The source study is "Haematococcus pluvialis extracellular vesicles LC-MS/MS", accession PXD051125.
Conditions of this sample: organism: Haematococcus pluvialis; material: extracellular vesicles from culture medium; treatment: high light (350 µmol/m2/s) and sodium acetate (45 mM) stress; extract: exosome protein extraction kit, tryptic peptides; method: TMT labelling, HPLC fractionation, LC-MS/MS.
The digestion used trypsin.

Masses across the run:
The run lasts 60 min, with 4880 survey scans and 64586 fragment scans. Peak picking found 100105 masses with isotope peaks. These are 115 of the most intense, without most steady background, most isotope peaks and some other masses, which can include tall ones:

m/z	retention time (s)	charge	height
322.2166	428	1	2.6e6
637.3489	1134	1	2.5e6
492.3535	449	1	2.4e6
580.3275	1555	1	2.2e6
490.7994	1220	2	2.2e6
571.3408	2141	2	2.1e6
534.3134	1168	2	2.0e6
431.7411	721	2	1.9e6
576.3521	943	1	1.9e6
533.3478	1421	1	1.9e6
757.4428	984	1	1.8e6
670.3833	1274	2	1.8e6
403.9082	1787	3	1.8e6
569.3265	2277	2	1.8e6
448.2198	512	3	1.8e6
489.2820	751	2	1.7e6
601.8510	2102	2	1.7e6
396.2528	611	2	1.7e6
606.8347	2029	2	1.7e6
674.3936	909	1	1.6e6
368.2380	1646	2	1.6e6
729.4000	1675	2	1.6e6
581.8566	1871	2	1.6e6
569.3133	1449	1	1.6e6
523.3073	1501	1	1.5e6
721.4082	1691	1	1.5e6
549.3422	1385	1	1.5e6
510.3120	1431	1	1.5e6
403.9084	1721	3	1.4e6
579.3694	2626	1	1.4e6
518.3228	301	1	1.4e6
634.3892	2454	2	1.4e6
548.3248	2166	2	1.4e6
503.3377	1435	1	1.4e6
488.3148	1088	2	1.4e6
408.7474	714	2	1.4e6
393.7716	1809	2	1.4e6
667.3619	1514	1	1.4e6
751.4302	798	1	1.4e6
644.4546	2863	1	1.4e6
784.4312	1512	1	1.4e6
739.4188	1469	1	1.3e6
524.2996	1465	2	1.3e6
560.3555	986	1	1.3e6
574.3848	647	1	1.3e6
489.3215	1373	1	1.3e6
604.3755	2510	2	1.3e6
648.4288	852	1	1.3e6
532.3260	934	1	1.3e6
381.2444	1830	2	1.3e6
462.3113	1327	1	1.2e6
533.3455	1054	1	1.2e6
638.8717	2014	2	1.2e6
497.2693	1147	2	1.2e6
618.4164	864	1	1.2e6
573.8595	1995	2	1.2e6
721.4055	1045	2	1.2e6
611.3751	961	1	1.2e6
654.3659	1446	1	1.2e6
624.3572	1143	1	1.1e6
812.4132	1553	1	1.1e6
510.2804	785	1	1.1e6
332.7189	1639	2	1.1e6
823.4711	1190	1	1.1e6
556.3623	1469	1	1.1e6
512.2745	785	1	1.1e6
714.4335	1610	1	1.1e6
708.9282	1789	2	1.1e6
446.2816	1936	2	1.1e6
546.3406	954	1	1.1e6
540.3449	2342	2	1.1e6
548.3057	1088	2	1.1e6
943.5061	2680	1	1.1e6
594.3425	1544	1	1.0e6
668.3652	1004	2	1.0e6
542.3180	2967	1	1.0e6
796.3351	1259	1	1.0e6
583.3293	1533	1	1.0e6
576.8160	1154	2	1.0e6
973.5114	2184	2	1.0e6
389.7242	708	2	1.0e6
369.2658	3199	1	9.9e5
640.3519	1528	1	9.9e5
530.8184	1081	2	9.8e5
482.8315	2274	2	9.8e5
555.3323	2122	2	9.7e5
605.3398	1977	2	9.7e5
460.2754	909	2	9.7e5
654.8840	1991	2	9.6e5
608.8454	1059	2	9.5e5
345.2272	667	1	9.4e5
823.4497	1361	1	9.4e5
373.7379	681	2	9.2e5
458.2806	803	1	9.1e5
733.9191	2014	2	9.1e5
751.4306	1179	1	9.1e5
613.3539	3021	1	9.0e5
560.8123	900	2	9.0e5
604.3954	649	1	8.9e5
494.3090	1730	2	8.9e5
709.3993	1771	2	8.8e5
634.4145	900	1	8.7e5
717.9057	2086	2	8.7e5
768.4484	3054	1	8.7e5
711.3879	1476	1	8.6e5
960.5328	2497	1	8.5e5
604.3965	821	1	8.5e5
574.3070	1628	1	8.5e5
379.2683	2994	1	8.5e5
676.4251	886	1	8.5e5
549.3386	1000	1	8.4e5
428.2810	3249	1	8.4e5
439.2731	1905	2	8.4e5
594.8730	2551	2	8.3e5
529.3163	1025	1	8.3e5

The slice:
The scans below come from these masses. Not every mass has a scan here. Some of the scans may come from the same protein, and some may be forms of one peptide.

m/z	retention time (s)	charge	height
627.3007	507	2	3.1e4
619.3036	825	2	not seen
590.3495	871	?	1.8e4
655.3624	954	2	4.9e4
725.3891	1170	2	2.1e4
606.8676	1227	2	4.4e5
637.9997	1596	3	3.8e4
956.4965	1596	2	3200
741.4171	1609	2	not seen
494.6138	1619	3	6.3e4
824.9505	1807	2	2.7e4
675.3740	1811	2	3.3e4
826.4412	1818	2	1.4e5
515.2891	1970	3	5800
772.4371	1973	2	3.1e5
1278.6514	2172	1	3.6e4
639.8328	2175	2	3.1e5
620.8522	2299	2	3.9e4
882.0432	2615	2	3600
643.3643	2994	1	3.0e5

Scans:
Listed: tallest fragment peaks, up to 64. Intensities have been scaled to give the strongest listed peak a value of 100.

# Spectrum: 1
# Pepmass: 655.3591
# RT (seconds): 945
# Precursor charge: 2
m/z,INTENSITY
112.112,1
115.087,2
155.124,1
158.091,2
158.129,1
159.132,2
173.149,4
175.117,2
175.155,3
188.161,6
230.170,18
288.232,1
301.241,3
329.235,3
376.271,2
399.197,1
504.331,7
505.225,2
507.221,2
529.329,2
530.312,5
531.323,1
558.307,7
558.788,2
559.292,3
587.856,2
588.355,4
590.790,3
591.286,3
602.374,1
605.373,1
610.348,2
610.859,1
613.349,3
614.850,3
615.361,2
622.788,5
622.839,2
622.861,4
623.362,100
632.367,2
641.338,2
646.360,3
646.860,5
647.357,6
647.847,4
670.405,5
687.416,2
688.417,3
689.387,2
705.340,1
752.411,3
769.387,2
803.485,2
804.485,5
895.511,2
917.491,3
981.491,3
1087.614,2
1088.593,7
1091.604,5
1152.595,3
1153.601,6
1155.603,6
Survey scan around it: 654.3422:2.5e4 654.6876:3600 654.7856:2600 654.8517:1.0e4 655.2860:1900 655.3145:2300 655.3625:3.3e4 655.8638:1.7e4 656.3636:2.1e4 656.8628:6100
Peptide: [TMT6plex]-VNDM[Oxidation]TGAK[TMT6plex] (confidence 99%)
What each peak is: cleaved tag at 230.170, a1+ at 301.241, b1+ at 329.235, y1+ at 376.271, y3+ at 504.331, a3+ at 530.312, b3+ at 558.307, y4-NH3+ at 588.355, y4+ at 605.373, p-CH4SO++ at 623.362, b4-CH4SO+ at 641.338, p-H2O++ at 646.360, y5-CH4SO+ at 688.417, b4+ at 705.340, y5+ at 752.411, y7+ at 981.491

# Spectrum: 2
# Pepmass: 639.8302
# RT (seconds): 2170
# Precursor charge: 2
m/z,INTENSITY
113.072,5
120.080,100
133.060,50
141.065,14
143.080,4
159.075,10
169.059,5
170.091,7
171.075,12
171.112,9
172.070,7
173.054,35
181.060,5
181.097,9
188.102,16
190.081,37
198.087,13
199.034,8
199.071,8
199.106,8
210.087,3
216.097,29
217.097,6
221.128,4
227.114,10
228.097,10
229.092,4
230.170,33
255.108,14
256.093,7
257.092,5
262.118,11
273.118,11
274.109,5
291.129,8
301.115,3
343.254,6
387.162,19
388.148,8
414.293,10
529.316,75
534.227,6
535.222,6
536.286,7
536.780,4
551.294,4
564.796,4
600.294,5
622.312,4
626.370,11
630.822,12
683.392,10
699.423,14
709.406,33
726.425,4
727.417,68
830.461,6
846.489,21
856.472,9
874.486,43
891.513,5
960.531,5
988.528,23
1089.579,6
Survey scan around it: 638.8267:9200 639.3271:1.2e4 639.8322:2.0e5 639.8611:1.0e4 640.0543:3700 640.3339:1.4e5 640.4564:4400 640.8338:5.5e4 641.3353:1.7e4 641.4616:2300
Peptide: [TMT6plex]-LADPTFNTGN (confidence 99%)
What each peak is: Imm-F at 120.080, y1+ at 133.060, internal TG-H2O at 141.065, internal TG at 159.075, internal PT-CO at 171.112, y2-H2O+ at 172.070, y2-NH3+ at 173.054, internal PT-H2O at 181.097, internal NT-CO at 188.102, y2+ at 190.081, internal NT-H2O at 198.087, internal PT at 199.106, internal NT at 216.097, cleaved tag at 230.170, internal FN at 262.118, y3-H2O+ at 273.118, y3+ at 291.129, b1+ at 343.254, y4-H2O+ at 387.162, y4-NH3+ at 388.148, b2+ at 414.293, b3+ at 529.316, y5-H2O+ at 534.227, b4+ at 626.370, p-H2O++ at 630.822, a5+ at 699.423, b5-H2O+ at 709.406, b5+ at 727.417, a6+ at 846.489, b6-H2O+ at 856.472, b6+ at 874.486, a7+ at 960.531, b7+ at 988.528, b8+ at 1089.579

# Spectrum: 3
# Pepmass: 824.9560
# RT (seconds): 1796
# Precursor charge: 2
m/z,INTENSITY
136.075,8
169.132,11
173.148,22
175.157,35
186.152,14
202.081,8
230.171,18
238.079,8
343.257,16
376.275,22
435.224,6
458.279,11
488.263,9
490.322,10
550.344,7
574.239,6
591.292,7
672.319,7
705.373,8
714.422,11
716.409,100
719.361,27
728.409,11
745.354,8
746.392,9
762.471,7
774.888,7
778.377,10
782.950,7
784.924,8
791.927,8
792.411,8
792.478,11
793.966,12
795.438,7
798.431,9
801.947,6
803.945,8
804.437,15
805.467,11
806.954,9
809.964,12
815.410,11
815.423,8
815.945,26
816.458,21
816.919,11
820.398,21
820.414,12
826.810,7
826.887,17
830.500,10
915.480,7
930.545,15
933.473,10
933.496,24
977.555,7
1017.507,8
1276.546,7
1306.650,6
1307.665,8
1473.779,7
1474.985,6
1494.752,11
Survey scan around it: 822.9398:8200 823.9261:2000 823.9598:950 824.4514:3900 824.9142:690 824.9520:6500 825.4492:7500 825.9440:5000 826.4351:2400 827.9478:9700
Peptide: [TMT6plex]-IDC[Carbamidomethyl]TTIPENK[TMT6plex] (confidence 99%)
What each peak is: cleaved tag at 230.171, b1+ at 343.257, y1+ at 376.275, b2+ at 458.279, y2+ at 490.322, y4+ at 716.409, b4+ at 719.361, a5+ at 792.411, p-H2O++ at 815.945, b5+ at 820.414, b6-H2O+ at 915.480, y6+ at 930.545, b6+ at 933.496, y9+ at 1306.650

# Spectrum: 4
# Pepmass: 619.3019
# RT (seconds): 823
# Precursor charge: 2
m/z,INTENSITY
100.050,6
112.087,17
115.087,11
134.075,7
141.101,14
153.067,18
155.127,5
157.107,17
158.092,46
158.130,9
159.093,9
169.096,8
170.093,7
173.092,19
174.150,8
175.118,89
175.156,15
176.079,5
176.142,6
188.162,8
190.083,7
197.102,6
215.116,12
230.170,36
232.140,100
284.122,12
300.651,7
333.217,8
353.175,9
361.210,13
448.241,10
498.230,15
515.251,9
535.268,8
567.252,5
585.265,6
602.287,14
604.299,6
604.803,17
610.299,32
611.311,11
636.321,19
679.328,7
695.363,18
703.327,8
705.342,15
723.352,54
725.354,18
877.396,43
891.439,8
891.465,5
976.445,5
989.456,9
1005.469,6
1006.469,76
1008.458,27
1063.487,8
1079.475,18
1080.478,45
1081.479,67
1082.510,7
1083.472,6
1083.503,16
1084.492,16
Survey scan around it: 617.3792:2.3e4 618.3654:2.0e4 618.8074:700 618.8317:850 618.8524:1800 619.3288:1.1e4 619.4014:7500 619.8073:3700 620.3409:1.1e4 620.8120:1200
Peptide: [TMT6plex]-MSSTSPADGR (confidence 99%)
What each peak is: Imm-R-NH3 at 112.087, internal PA-CO at 141.101, y1-H2O+ at 157.107, y1-NH3+ at 158.092, internal PA at 169.096, y1+ at 175.118, y2-NH3+ at 215.116, cleaved tag at 230.170, y2+ at 232.140, internal PAD at 284.122, a1+ at 333.217, b1+ at 361.210, b2+ at 448.241, y5-NH3+ at 498.230, y5+ at 515.251, b3+ at 535.268, y6-NH3+ at 585.265, y6+ at 602.287, p-H2O++ at 610.299, b4+ at 636.321, y7+ at 703.327, b5-H2O+ at 705.342, b5+ at 723.352, y9+ at 877.396, b7+ at 891.439, b8+ at 1006.469, b9+ at 1063.487

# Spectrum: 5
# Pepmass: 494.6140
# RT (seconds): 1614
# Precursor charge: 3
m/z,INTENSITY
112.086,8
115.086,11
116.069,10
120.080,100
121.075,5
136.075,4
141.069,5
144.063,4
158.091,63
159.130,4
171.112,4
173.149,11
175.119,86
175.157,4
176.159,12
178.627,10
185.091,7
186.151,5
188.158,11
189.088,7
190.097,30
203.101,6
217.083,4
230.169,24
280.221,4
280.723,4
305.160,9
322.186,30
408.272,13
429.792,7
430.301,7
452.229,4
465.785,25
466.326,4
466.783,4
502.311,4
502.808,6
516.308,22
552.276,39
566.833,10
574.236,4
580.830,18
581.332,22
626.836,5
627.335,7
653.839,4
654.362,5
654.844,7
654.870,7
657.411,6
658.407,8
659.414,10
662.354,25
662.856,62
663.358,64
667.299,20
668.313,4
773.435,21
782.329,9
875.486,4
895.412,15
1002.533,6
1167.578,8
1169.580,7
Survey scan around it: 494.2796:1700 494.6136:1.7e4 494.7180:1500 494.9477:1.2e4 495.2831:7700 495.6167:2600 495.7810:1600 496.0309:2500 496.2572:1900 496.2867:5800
Peptide: [TMT6plex]-K[TMT6plex]LDDTEFR (confidence 99%)
What each peak is: Imm-R-NH3 at 112.086, Imm-F at 120.080, y1-NH3+ at 158.091, y1+ at 175.119, internal DT-CO at 189.088, internal DT at 217.083, cleaved tag at 230.169, y2-NH3+ at 305.160, y2+ at 322.186, b3++ at 408.272, b4++ at 465.785, b5++ at 516.308, y4+ at 552.276, b6++ at 580.830, b6++ iso1 at 581.332, b7++ at 654.362, b7++ iso1 at 654.870, y5+ at 667.299, y6+ at 782.329, y7+ at 895.412

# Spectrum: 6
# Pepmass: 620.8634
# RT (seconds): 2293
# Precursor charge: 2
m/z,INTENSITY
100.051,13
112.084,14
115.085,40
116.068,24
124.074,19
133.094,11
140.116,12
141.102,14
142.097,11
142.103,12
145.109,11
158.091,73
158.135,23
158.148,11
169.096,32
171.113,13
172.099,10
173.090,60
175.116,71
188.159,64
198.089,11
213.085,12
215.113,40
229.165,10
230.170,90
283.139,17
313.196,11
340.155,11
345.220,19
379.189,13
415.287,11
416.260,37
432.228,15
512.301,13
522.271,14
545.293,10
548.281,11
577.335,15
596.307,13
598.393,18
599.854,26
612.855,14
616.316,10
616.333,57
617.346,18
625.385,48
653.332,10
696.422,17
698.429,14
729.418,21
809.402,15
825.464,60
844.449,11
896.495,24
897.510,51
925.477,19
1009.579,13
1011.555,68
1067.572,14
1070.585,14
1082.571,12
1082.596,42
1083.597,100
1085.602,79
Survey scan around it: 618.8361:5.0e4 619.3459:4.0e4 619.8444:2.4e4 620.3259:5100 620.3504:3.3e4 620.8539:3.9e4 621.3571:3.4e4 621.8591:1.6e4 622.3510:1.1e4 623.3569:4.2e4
Peptide: [TMT6plex]-PANLAEALGR (confidence 99%)
What each peak is: y1-NH3+ at 158.091, y1+ at 175.116, y2-NH3+ at 215.113, cleaved tag at 230.170, y3+ at 345.220, y4+ at 416.260, b3+ at 512.301, y5+ at 545.293, y6+ at 616.333, b4+ at 625.385, b5+ at 696.422, y7+ at 729.418, b6+ at 825.464, b7+ at 896.495, b8+ at 1009.579

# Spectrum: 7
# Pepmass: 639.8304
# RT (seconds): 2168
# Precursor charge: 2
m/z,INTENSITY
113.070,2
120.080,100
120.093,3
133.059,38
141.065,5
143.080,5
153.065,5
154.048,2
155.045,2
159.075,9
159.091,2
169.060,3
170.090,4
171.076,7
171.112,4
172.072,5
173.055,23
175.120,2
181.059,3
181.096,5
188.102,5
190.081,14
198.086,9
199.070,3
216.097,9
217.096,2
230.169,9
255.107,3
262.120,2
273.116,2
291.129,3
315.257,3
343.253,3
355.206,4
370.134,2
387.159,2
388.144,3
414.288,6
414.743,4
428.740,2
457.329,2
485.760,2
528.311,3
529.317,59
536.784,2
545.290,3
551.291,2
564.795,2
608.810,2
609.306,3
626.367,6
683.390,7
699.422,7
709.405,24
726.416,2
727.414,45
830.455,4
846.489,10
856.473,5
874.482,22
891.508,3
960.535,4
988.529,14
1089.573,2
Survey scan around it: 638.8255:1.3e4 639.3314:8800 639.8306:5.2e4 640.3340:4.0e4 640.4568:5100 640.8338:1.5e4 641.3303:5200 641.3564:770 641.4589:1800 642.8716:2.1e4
The same precursor as scan 2 and at about the same time. The peaks in common include scan 2's b4+, b5+, b6+, b7+, b8+, y1+, y2+ and y3+.
Peptide: [TMT6plex]-LADPTFNTGN (confidence 99%)
What each peak is: Imm-F at 120.080, y1+ at 133.059, internal TG-H2O at 141.065, internal TG at 159.075, y2-H2O+ at 172.072, y2-NH3+ at 173.055, internal NT-CO at 188.102, y2+ at 190.081, internal NT-H2O at 198.086, internal NT at 216.097, cleaved tag at 230.169, y3-H2O+ at 273.116, y3+ at 291.129, a1+ at 315.257, b1+ at 343.253, y4-H2O+ at 387.159, y4-NH3+ at 388.144, b2+ at 414.288, b3+ at 529.317, b4+ at 626.367, a5+ at 699.422, b5-H2O+ at 709.405, b5+ at 727.414, a6+ at 846.489, b6-H2O+ at 856.473, b6+ at 874.482, a7+ at 960.535, b7+ at 988.529, b8+ at 1089.573

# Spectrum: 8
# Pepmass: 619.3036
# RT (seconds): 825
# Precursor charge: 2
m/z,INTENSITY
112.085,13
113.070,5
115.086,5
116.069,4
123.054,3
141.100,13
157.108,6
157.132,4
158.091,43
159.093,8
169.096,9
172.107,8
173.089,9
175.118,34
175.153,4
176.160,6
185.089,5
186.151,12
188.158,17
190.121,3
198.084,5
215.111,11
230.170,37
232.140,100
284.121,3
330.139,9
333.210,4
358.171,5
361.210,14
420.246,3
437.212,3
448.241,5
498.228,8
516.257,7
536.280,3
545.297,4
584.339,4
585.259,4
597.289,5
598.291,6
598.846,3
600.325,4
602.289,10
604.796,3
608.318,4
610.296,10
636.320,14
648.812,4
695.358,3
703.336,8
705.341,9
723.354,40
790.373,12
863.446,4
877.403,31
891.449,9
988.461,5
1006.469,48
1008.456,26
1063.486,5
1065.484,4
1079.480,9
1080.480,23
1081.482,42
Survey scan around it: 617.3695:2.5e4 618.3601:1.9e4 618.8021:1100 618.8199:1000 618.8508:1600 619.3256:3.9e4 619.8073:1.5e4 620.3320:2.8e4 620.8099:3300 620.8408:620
The same precursor as scan 4 and at about the same time. Shared peaks include that scan's b7+, b8+, b9+, y1+, y2+, y6+, y7+ and y9+.
Peptide: [TMT6plex]-MSSTSPADGR (confidence 99%)
What each peak is: Imm-R-NH3 at 112.085, internal PA-CO at 141.100, y1-H2O+ at 157.108, y1-NH3+ at 158.091, y1-NH3+ iso1 at 159.093, internal PA at 169.096, y1+ at 175.118, y2-NH3+ at 215.111, cleaved tag at 230.170, y2+ at 232.140, internal PAD at 284.121, y3-NH3+ at 330.139, b1+ at 361.210, a2+ at 420.246, b2+ at 448.241, y5-NH3+ at 498.228, y6-NH3+ at 585.259, y6+ at 602.289, p-H2O++ at 610.296, b4+ at 636.320, a5+ at 695.358, y7+ at 703.336, b5-H2O+ at 705.341, b5+ at 723.354, y8+ at 790.373, a7+ at 863.446, y9+ at 877.403, b7+ at 891.449, b8-H2O+ at 988.461, b8+ at 1006.469, b9+ at 1063.486

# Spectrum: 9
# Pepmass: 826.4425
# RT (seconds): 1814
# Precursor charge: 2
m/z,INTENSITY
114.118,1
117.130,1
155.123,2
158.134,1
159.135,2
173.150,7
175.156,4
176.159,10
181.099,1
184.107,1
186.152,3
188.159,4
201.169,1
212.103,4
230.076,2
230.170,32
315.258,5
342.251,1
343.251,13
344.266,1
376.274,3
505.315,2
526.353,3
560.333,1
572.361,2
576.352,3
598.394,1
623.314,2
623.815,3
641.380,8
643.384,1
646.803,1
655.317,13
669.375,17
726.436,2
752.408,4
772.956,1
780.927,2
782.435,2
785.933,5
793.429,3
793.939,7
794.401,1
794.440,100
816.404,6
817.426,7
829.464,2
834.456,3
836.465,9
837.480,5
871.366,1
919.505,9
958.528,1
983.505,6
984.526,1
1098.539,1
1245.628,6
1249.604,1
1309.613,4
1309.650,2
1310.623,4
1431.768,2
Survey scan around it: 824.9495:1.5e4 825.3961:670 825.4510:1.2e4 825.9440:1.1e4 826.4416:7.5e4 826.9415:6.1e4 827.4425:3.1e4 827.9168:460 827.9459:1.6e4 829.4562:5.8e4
Peptide: [TMT6plex]-LPNDM[Oxidation]PYAEK[TMT6plex] (confidence 99%)
What each peak is: cleaved tag at 230.170, a1+ at 315.258, b1+ at 343.251, y1+ at 376.274, y2+ at 505.315, a3+ at 526.353, y3+ at 576.352, y9-CH4SO++ at 623.314, a4+ at 641.380, y9-NH3++ at 646.803, y9++ at 655.317, b4+ at 669.375, b5-CH4SO+ at 752.408, p-CH4SO++ at 794.440, b5+ at 816.404, p-H2O++ at 817.426, y5+ at 836.465, y6-CH4SO+ at 919.505, y6+ at 983.505, y7+ at 1098.539, y9-CH4SO+ at 1245.628, y9+ at 1309.613, y9+ iso1 at 1310.623

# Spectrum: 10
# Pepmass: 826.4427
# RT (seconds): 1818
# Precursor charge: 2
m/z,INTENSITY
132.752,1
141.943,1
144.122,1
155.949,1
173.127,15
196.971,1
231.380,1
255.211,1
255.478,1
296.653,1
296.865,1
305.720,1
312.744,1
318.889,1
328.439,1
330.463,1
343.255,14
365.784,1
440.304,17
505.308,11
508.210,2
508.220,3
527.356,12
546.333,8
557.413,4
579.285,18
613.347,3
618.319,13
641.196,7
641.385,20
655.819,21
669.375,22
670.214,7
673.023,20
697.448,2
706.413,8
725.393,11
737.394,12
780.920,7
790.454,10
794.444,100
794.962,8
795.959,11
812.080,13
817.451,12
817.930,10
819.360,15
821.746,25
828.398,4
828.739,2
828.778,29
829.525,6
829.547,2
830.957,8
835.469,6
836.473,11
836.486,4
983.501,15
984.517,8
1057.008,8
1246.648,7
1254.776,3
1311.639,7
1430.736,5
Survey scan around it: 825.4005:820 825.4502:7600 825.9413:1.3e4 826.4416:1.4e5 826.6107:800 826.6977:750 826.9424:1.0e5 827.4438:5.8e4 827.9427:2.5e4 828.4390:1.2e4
Same precursor as scan 9 and at about the same time. The peaks in common include scan 9's b1+, b4+, y2+, y5+ and y6+.
Peptide: [TMT6plex]-LPNDM[Oxidation]PYAEK[TMT6plex] (confidence 98%)
What each peak is: b1+ at 343.255, b2+ at 440.304, y2+ at 505.308, b4+ at 669.375, p-CH4SO++ at 794.444, p-H2O++ at 817.451, p-NH3++ at 817.930, y5+ at 836.473, y6+ at 983.501

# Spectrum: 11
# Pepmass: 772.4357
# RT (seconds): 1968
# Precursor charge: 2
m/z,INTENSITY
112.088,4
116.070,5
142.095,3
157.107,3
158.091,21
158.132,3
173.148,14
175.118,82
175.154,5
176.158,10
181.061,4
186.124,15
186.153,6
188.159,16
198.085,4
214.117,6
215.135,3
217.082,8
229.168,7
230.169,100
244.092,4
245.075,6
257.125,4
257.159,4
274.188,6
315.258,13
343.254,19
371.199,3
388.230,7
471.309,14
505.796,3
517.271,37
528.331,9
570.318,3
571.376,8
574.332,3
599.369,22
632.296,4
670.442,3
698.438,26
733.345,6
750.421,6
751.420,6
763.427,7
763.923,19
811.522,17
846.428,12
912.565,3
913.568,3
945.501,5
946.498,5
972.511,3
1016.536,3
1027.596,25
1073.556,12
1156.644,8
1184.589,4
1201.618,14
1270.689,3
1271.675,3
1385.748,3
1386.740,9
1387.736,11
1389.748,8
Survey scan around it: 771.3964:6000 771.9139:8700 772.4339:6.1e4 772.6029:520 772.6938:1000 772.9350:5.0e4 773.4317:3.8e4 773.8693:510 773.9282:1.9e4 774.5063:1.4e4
Peptide: [TMT6plex]-LQGAVLTDENVR (confidence 99%)
What each peak is: Imm-R-NH3 at 112.088, y1-H2O+ at 157.107, y1-NH3+ at 158.091, y1+ at 175.118, internal NV-CO at 186.124, internal NV at 214.117, internal TD at 217.082, cleaved tag at 230.169, internal EN at 244.092, internal DE at 245.075, internal QGA at 257.125, y2-NH3+ at 257.159, y2+ at 274.188, a1+ at 315.258, b1+ at 343.254, y3-NH3+ at 371.199, y3+ at 388.230, b2+ at 471.309, y4+ at 517.271, b3+ at 528.331, a4+ at 571.376, b4+ at 599.369, y5+ at 632.296, a5+ at 670.442, b5+ at 698.438, y6+ at 733.345, p-H2O++ at 763.427, p-NH3++ at 763.923, b6+ at 811.522, y7+ at 846.428, b7+ at 912.565, b7+ iso1 at 913.568, y8+ at 945.501, y8+ iso1 at 946.498, y9+ at 1016.536, b8+ at 1027.596, y10+ at 1073.556, b9+ at 1156.644, y11-NH3+ at 1184.589, y11+ at 1201.618, b10+ at 1270.689

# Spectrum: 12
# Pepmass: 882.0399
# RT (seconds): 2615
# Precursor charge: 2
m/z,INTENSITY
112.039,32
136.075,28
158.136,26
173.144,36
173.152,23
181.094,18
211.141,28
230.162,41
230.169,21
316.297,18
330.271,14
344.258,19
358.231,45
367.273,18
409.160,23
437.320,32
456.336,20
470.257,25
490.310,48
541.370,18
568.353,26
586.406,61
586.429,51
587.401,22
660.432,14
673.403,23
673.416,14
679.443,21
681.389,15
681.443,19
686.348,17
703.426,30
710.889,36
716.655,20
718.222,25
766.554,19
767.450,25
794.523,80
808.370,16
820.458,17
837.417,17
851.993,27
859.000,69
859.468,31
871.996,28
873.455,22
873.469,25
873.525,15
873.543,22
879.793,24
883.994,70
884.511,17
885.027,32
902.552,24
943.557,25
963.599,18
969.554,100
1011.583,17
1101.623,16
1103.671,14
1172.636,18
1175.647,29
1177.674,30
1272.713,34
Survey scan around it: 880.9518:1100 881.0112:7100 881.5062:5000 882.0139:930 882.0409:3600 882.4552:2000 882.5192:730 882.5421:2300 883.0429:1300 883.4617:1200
Peptide: [TMT6plex]-QPLLLPNGDPIK[TMT6plex] (confidence 90%)
What each peak is: cleaved tag at 230.169, b1+ at 358.231, b3+ at 568.353, y3+ at 586.406, b4+ at 681.443, y11++ at 703.426, b5+ at 794.523, p-NH3++ at 873.525, y7+ at 969.554, b9+ at 1177.674

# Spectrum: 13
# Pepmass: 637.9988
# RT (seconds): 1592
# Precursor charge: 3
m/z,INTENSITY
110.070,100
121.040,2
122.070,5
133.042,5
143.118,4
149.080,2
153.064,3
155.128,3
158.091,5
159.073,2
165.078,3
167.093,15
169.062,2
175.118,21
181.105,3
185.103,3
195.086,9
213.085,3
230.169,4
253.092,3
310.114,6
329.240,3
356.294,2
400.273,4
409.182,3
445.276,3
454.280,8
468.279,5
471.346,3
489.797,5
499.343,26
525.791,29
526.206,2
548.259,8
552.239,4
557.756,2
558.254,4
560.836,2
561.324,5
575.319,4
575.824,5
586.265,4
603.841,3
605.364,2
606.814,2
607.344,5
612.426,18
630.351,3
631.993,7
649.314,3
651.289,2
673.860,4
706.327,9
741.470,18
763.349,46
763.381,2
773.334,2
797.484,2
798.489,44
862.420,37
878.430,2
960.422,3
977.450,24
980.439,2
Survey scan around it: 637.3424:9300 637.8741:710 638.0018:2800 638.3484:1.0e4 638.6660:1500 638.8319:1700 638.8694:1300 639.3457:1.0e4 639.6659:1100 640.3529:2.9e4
Peptide: [TMT6plex]-VAVIEGHDVGGTC[Carbamidomethyl]VNR (confidence 99%)
What each peak is: Imm-H at 110.070, Imm-C(cam) at 133.042, y1-NH3+ at 158.091, internal GH-CO at 167.093, y1+ at 175.118, internal GH at 195.086, cleaved tag at 230.169, internal HD at 253.092, internal GHD at 310.114, b1+ at 329.240, b2+ at 400.273, internal GHDV at 409.182, b7++ at 468.279, a3+ at 471.346, b3+ at 499.343, b8++ at 525.791, y4+ at 548.259, y10++ at 557.756, b9++ at 575.319, b9++ iso1 at 575.824, y11++ at 586.265, b10++ at 603.841, b4+ at 612.426, p-H2O+++ at 631.993, y5+ at 649.314, b12-H2O++ at 673.860, y6+ at 706.327, b5+ at 741.470, y7+ at 763.349, b6+ at 798.489, y8+ at 862.420, y9-NH3+ at 960.422, y9+ at 977.450

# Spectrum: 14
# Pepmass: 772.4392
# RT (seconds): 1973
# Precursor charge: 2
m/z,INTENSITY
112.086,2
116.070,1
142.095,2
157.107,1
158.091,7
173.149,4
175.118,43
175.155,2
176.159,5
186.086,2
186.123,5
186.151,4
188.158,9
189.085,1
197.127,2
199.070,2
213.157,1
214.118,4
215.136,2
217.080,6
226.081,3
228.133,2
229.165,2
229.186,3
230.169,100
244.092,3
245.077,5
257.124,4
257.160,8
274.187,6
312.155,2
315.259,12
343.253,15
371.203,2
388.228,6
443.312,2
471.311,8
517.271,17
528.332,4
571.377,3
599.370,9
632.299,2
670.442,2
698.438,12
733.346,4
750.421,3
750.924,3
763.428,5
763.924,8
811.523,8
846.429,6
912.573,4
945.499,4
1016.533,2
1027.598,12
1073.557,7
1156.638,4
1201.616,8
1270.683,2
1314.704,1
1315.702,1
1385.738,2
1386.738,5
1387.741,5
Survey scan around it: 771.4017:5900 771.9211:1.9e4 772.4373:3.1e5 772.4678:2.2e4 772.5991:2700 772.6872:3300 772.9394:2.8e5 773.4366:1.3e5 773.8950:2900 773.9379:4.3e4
The same precursor as scan 11 and at about the same time. Recurring here: scan 11's y4+, y5+, y6+, y7+, y8+, y9+, y10+ and y11+.
Peptide: [TMT6plex]-LQGAVLTDENVR (confidence 99%)
What each peak is: Imm-R-NH3 at 112.086, y1-H2O+ at 157.107, y1-NH3+ at 158.091, y1+ at 175.118, internal QG at 186.086, internal NV-CO at 186.123, internal TD-CO at 189.085, internal TD-H2O at 199.070, internal VL at 213.157, internal NV at 214.118, internal TD at 217.080, internal EN-H2O at 226.081, internal GAV at 228.133, cleaved tag at 230.169, internal EN at 244.092, internal DE at 245.077, internal QGA at 257.124, y2-NH3+ at 257.160, y2+ at 274.187, a1+ at 315.259, b1+ at 343.253, y3-NH3+ at 371.203, y3+ at 388.228, a2+ at 443.312, b2+ at 471.311, y4+ at 517.271, b3+ at 528.332, a4+ at 571.377, b4+ at 599.370, y5+ at 632.299, a5+ at 670.442, b5+ at 698.438, y6+ at 733.346, p-H2O++ at 763.428, p-NH3++ at 763.924, b6+ at 811.523, y7+ at 846.429, b7+ at 912.573, y8+ at 945.499, y9+ at 1016.533, b8+ at 1027.598, y10+ at 1073.557, b9+ at 1156.638, y11+ at 1201.616, b10+ at 1270.683

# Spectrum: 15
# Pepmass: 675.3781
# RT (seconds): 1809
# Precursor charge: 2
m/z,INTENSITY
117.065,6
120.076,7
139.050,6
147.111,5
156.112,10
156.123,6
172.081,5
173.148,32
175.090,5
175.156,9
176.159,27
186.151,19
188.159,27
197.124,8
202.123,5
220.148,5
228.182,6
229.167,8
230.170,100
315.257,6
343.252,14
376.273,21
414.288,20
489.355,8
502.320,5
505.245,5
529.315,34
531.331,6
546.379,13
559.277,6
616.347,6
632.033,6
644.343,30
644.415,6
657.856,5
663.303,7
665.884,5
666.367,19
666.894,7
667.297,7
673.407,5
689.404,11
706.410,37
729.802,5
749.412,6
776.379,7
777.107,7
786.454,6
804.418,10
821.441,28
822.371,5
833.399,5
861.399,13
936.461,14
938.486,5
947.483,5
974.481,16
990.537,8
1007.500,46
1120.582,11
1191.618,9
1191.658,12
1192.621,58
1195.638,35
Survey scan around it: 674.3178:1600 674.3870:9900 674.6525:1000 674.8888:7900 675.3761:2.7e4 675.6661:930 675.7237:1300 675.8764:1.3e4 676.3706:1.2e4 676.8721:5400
Peptide: [TMT6plex]-LADDC[Carbamidomethyl]GLK[TMT6plex] (confidence 99%)
What each peak is: cleaved tag at 230.170, a1+ at 315.257, b1+ at 343.252, y1+ at 376.273, b2+ at 414.288, y2+ at 489.355, b3+ at 529.315, y3+ at 546.379, a4+ at 616.347, b4+ at 644.343, p-H2O++ at 666.367, y4+ at 706.410, y5-NH3+ at 804.418, y5+ at 821.441, a6+ at 833.399, b6+ at 861.399, y6+ at 936.461, b7+ at 974.481, y7+ at 1007.500

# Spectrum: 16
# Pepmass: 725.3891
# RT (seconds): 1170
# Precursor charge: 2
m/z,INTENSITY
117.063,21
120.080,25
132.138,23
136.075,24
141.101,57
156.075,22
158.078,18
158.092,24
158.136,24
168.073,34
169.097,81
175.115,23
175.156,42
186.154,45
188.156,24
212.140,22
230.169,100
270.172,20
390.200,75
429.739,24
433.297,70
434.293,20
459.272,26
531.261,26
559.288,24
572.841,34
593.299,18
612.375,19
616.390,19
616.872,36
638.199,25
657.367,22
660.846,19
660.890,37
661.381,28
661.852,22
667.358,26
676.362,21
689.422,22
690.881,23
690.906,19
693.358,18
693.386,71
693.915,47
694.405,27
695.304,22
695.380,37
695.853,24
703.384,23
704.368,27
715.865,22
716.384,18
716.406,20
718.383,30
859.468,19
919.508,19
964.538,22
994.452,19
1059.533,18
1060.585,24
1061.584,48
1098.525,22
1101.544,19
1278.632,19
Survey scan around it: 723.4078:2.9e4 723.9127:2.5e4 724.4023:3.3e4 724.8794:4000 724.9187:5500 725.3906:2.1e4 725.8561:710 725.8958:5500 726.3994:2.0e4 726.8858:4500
Peptide: no reliable match

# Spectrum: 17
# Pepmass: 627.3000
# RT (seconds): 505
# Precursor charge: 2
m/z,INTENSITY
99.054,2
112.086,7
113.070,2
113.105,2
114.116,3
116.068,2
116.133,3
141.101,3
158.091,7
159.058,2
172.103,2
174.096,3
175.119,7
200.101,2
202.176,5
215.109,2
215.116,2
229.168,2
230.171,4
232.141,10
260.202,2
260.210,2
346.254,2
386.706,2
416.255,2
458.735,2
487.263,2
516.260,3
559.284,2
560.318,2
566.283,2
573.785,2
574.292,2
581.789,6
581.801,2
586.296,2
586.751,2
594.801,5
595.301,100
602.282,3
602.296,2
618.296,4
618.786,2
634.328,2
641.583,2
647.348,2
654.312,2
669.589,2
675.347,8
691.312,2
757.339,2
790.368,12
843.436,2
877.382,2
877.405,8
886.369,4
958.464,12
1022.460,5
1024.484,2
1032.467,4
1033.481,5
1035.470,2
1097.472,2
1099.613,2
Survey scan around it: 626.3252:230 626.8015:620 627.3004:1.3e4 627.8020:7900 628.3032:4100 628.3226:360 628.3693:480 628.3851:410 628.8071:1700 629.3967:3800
Relative to scan 8, the neutral mass is about 15.99 Da heavier. The peaks in common include scan 8's y1+, y2+, y6+, y8+ and y9+. Shifted by that mass: that scan's b8+ to 1022.460.
Peptide: [TMT6plex]-M[Oxidation]SSTSPADGR (confidence 99%)
What each peak is: Imm-R-NH3 at 112.086, y1-NH3+ at 158.091, y1+ at 175.119, y2-NH3+ at 215.116, cleaved tag at 230.171, y2+ at 232.141, p-CH4SO++ at 595.301, y6+ at 602.296, p-H2O++ at 618.296, p-NH3++ at 618.786, b5-CH4SO+ at 675.347, y8+ at 790.368, y9+ at 877.405, b8-CH4SO+ at 958.464, b8+ at 1022.460

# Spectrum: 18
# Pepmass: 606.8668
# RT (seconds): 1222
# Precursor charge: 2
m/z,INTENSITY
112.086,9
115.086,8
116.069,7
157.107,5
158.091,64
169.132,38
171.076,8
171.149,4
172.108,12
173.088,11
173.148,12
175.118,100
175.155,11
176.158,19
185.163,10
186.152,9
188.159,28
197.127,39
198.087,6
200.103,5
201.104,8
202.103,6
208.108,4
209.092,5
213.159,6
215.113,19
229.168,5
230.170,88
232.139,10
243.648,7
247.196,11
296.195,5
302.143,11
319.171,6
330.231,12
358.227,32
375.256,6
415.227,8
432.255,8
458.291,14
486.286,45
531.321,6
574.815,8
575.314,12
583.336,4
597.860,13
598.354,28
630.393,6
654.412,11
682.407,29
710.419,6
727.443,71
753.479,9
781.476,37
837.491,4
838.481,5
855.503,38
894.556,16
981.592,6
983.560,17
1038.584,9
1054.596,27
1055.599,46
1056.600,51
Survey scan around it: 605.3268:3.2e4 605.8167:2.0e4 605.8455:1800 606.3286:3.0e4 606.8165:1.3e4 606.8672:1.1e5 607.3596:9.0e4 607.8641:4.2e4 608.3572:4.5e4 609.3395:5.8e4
Peptide: [TMT6plex]-QQPVVISGR (confidence 99%)
What each peak is: Imm-R-NH3 at 112.086, y1-H2O+ at 157.107, y1-NH3+ at 158.091, internal PV-CO at 169.132, y1+ at 175.118, internal VI-CO at 185.163, internal PV at 197.127, internal VI at 213.159, y2-NH3+ at 215.113, cleaved tag at 230.170, y2+ at 232.139, internal PVV at 296.195, y3-NH3+ at 302.143, y3+ at 319.171, a1+ at 330.231, b1+ at 358.227, y4-NH3+ at 415.227, y4+ at 432.255, a2+ at 458.291, b2+ at 486.286, y5+ at 531.321, b3+ at 583.336, p-H2O++ at 597.860, p-NH3++ at 598.354, y6+ at 630.393, a4+ at 654.412, b4+ at 682.407, y7-NH3+ at 710.419, y7+ at 727.443, a5+ at 753.479, b5+ at 781.476, y8-H2O+ at 837.491, y8-NH3+ at 838.481, y8+ at 855.503, b6+ at 894.556, b7+ at 981.592

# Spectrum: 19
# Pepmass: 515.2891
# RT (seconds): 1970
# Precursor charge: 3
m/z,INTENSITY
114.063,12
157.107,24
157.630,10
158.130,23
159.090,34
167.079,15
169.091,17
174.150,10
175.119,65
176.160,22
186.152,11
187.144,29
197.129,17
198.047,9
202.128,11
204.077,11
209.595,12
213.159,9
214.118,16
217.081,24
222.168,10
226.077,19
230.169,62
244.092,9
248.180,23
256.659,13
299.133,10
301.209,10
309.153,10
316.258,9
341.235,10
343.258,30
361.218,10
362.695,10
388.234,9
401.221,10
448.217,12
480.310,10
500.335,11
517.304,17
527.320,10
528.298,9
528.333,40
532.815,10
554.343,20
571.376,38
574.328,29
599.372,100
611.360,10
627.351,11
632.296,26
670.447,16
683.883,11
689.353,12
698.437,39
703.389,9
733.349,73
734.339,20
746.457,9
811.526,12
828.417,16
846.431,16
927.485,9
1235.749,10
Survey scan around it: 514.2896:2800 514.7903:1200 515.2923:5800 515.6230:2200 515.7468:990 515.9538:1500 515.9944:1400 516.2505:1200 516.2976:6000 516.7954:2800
The same neutral mass as scan 11, in a different charge state and at about the same time. Shared peaks include scan 11's b4+, b5+, b6+, y1+, y3+, y5+, y6+ and y7+.
Peptide: [TMT6plex]-LQGAVLTDENVR (confidence 99%)
What each peak is: y1-H2O+ at 157.107, y1+ at 175.119, cleaved tag at 230.169, b1+ at 343.258, y3+ at 388.234, a3+ at 500.335, b3+ at 528.333, a4+ at 571.376, b4+ at 599.372, y5+ at 632.296, a5+ at 670.447, b5+ at 698.437, y6+ at 733.349, b6+ at 811.526, y7-H2O+ at 828.417, y7+ at 846.431, y8-H2O+ at 927.485

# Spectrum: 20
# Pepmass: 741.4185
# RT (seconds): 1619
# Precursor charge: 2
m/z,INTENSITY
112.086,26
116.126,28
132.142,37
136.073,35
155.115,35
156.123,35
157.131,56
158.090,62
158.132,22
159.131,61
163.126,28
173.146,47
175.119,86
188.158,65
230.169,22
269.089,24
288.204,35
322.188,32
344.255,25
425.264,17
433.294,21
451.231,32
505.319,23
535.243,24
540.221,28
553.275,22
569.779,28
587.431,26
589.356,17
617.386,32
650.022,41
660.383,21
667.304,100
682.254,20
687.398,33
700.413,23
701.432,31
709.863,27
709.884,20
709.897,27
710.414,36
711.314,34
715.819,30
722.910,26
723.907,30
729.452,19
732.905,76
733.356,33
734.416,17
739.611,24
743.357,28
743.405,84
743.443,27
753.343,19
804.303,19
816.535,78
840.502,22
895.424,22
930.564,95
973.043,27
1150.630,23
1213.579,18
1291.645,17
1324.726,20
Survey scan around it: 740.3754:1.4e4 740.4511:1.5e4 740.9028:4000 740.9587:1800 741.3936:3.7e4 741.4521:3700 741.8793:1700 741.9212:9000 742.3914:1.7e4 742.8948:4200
Same neutral mass as scan 5, at another charge and at about the same time. Shared peaks include that scan's y1+, y2+, y5+ and y7+.
Peptide: [TMT6plex]-K[TMT6plex]LDDTEFR (confidence 99%)
What each peak is: Imm-R-NH3 at 112.086, y1-NH3+ at 158.090, y1+ at 175.119, cleaved tag at 230.169, y2+ at 322.188, y3+ at 451.231, y4-NH3+ at 535.243, b1+ at 587.431, y5+ at 667.304, p-NH3++ at 732.905, y7+ at 895.424, b4+ at 930.564

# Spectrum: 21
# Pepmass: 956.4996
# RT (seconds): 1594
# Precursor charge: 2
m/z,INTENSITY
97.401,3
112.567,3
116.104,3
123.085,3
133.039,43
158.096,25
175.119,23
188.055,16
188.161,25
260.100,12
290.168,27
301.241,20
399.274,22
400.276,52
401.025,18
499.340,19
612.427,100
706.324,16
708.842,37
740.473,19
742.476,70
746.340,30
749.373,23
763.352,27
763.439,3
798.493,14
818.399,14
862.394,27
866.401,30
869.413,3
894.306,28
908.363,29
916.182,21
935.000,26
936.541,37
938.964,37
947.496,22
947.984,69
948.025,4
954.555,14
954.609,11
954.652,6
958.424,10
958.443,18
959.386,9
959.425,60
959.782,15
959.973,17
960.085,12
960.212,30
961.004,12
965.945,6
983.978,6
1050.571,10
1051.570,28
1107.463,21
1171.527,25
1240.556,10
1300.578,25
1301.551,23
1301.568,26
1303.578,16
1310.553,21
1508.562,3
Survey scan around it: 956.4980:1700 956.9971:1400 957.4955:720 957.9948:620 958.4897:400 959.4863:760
Same neutral mass as scan 13, at another charge and at about the same time. The peaks in common include scan 13's b2+, b3+, b4+, b6+, y1+, y6+ and y7+.
Peptide: [TMT6plex]-VAVIEGHDVGGTC[Carbamidomethyl]VNR (confidence 99%)
What each peak is: y1+ at 175.119, a1+ at 301.241, b2+ at 400.276, b3+ at 499.340, b4+ at 612.427, y6+ at 706.324, y7+ at 763.352, b6+ at 798.493, p-H2O++ at 947.496, p-NH3++ at 947.984, y9-H2O+ at 959.425, b8+ at 1050.571, y11+ at 1171.527, y12+ at 1300.578

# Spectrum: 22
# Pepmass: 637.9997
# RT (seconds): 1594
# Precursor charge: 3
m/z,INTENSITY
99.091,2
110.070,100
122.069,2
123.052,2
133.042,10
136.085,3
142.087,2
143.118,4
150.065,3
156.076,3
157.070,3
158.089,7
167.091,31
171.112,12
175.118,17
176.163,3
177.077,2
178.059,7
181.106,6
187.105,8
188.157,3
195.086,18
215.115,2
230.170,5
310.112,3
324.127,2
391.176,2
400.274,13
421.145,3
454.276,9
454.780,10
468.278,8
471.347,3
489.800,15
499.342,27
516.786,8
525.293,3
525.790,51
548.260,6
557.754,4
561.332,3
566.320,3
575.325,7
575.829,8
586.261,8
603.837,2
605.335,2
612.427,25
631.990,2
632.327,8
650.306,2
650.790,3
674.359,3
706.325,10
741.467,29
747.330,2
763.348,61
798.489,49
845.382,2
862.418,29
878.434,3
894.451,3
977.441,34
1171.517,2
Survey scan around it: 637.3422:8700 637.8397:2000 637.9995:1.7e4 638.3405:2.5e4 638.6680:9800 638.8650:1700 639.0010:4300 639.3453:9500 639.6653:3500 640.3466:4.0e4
Same precursor as scan 13 and at about the same time. Recurring here: scan 13's y1+, y4+, y6+, y7+, y8+, y9+, y10++ and y11++.
Peptide: [TMT6plex]-VAVIEGHDVGGTC[Carbamidomethyl]VNR (confidence 99%)
What each peak is: Imm-H at 110.070, Imm-C(cam) at 133.042, internal AV-CO at 143.118, internal GH-CO at 167.091, internal AV at 171.112, y1+ at 175.118, internal GH at 195.086, cleaved tag at 230.170, internal GHD at 310.112, internal EGH at 324.127, b2+ at 400.274, b7++ at 468.278, a3+ at 471.347, b3+ at 499.342, b8-H2O++ at 516.786, b8++ at 525.790, y4+ at 548.260, y10++ at 557.754, b9-H2O++ at 566.320, b9++ at 575.325, b9++ iso1 at 575.829, y11++ at 586.261, b10++ at 603.837, b4+ at 612.427, p-H2O+++ at 631.990, p-NH3+++ at 632.327, y12++ at 650.790, y6+ at 706.325, b5+ at 741.467, y7+ at 763.348, b6+ at 798.489, y8-NH3+ at 845.382, y8+ at 862.418, y9+ at 977.441, y11+ at 1171.517

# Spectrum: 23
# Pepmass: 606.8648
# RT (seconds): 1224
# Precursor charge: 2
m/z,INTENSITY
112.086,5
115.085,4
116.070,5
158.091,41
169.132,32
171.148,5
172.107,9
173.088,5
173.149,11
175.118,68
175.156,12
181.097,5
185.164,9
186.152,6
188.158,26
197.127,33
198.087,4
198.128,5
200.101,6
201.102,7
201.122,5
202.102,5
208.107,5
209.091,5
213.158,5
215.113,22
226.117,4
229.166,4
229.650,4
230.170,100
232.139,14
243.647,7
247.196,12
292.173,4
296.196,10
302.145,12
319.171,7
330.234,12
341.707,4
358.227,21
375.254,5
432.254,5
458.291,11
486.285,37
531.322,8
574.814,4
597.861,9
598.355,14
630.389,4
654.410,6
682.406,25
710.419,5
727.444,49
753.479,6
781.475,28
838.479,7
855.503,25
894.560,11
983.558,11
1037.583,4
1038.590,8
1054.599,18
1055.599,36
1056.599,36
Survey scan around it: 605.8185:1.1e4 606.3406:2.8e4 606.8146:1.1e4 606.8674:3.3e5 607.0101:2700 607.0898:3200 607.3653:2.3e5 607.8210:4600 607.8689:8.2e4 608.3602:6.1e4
Same precursor as scan 18 and at about the same time. The peaks in common include that scan's y1+, y2+, y3+, y4+, y5+, y6+, y7+ and y8+.
Peptide: [TMT6plex]-QQPVVISGR (confidence 99%)
What each peak is: Imm-R-NH3 at 112.086, y1-NH3+ at 158.091, internal PV-CO at 169.132, y1+ at 175.118, internal VI-CO at 185.164, internal PV at 197.127, internal IS at 201.122, internal VI at 213.158, y2-NH3+ at 215.113, internal QP at 226.117, cleaved tag at 230.170, y2+ at 232.139, internal PVV at 296.196, y3-NH3+ at 302.145, y3+ at 319.171, a1+ at 330.234, b1+ at 358.227, y4+ at 432.254, a2+ at 458.291, b2+ at 486.285, y5+ at 531.322, p-H2O++ at 597.861, p-NH3++ at 598.355, y6+ at 630.389, a4+ at 654.410, b4+ at 682.406, y7-NH3+ at 710.419, y7+ at 727.444, a5+ at 753.479, b5+ at 781.475, y8-NH3+ at 838.479, y8+ at 855.503, b6+ at 894.560

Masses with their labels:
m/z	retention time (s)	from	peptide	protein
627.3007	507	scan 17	[TMT6plex]-M[Oxidation]SSTSPADGR	REJ domain-containing protein (A0A6A0ABD8)
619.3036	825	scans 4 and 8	[TMT6plex]-MSSTSPADGR	REJ domain-containing protein (A0A6A0ABD8)
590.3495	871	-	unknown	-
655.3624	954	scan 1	[TMT6plex]-VNDM[Oxidation]TGAK[TMT6plex]	Thioredoxin domain-containing protein (A0A699YKZ5)
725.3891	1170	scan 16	unknown	-
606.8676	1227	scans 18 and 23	[TMT6plex]-QQPVVISGR	PRA1 family protein (A0A699ZWM2)
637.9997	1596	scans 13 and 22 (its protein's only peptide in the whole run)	[TMT6plex]-VAVIEGHDVGGTC[Carbamidomethyl]VNR	FAD/NAD(P)-binding domain-containing protein (A0A6A0AG03) (rests on one peptide)
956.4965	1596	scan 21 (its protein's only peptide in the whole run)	[TMT6plex]-VAVIEGHDVGGTC[Carbamidomethyl]VNR	FAD/NAD(P)-binding domain-containing protein (A0A6A0AG03) (rests on one peptide)
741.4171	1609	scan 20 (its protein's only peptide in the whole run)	[TMT6plex]-K[TMT6plex]LDDTEFR	RRM domain-containing protein (A0A6A0A284) (rests on one peptide)
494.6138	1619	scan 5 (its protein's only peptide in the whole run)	[TMT6plex]-K[TMT6plex]LDDTEFR	RRM domain-containing protein (A0A6A0A284) (rests on one peptide)
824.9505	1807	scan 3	[TMT6plex]-IDC[Carbamidomethyl]TTIPENK[TMT6plex]	Thioredoxin domain-containing protein (A0A699YKZ5)
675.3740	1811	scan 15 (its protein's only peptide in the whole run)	[TMT6plex]-LADDC[Carbamidomethyl]GLK[TMT6plex]	CRM domain-containing protein (A0A699Y6L1) (rests on one peptide)
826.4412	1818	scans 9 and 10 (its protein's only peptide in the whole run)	[TMT6plex]-LPNDM[Oxidation]PYAEK[TMT6plex]	ABC transporter domain-containing protein (A0A699ZB92) (rests on one peptide)
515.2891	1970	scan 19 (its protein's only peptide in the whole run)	[TMT6plex]-LQGAVLTDENVR	MlaD domain-containing protein (A0A6A0AJ20) (rests on one peptide)
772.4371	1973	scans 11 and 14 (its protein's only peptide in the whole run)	[TMT6plex]-LQGAVLTDENVR	MlaD domain-containing protein (A0A6A0AJ20) (rests on one peptide)
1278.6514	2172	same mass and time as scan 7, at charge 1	[TMT6plex]-LADPTFNTGN	REJ domain-containing protein (A0A6A0ABD8)
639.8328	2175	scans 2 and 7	[TMT6plex]-LADPTFNTGN	REJ domain-containing protein (A0A6A0ABD8)
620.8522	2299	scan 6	[TMT6plex]-PANLAEALGR	PRA1 family protein (A0A699ZWM2)
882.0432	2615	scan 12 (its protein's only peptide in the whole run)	[TMT6plex]-QPLLLPNGDPIK[TMT6plex]	Uncharacterized protein (A0A699YDX4) (rests on one peptide)
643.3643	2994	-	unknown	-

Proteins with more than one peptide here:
- Scans 1 and 3: 2 peptides of Thioredoxin domain-containing protein (HaLaN_06343, A0A699YKZ5, Haematococcus lacustris). These scans cover residues 22-31 and 54-61 of its 73 residues.
- Scans 2, 4, 7, 8 and 17: 2 peptides of REJ domain-containing protein (HaLaN_28324, A0A6A0ABD8, Haematococcus lacustris). These scans cover residues 1163-1172 and 1797-1806 of its 1817 residues.
- Scans 6, 18 and 23: 2 peptides of PRA1 family protein (HaLaN_20701, A0A699ZWM2, Haematococcus lacustris). These scans cover residues 55-64 and 113-121 of its 203 residues.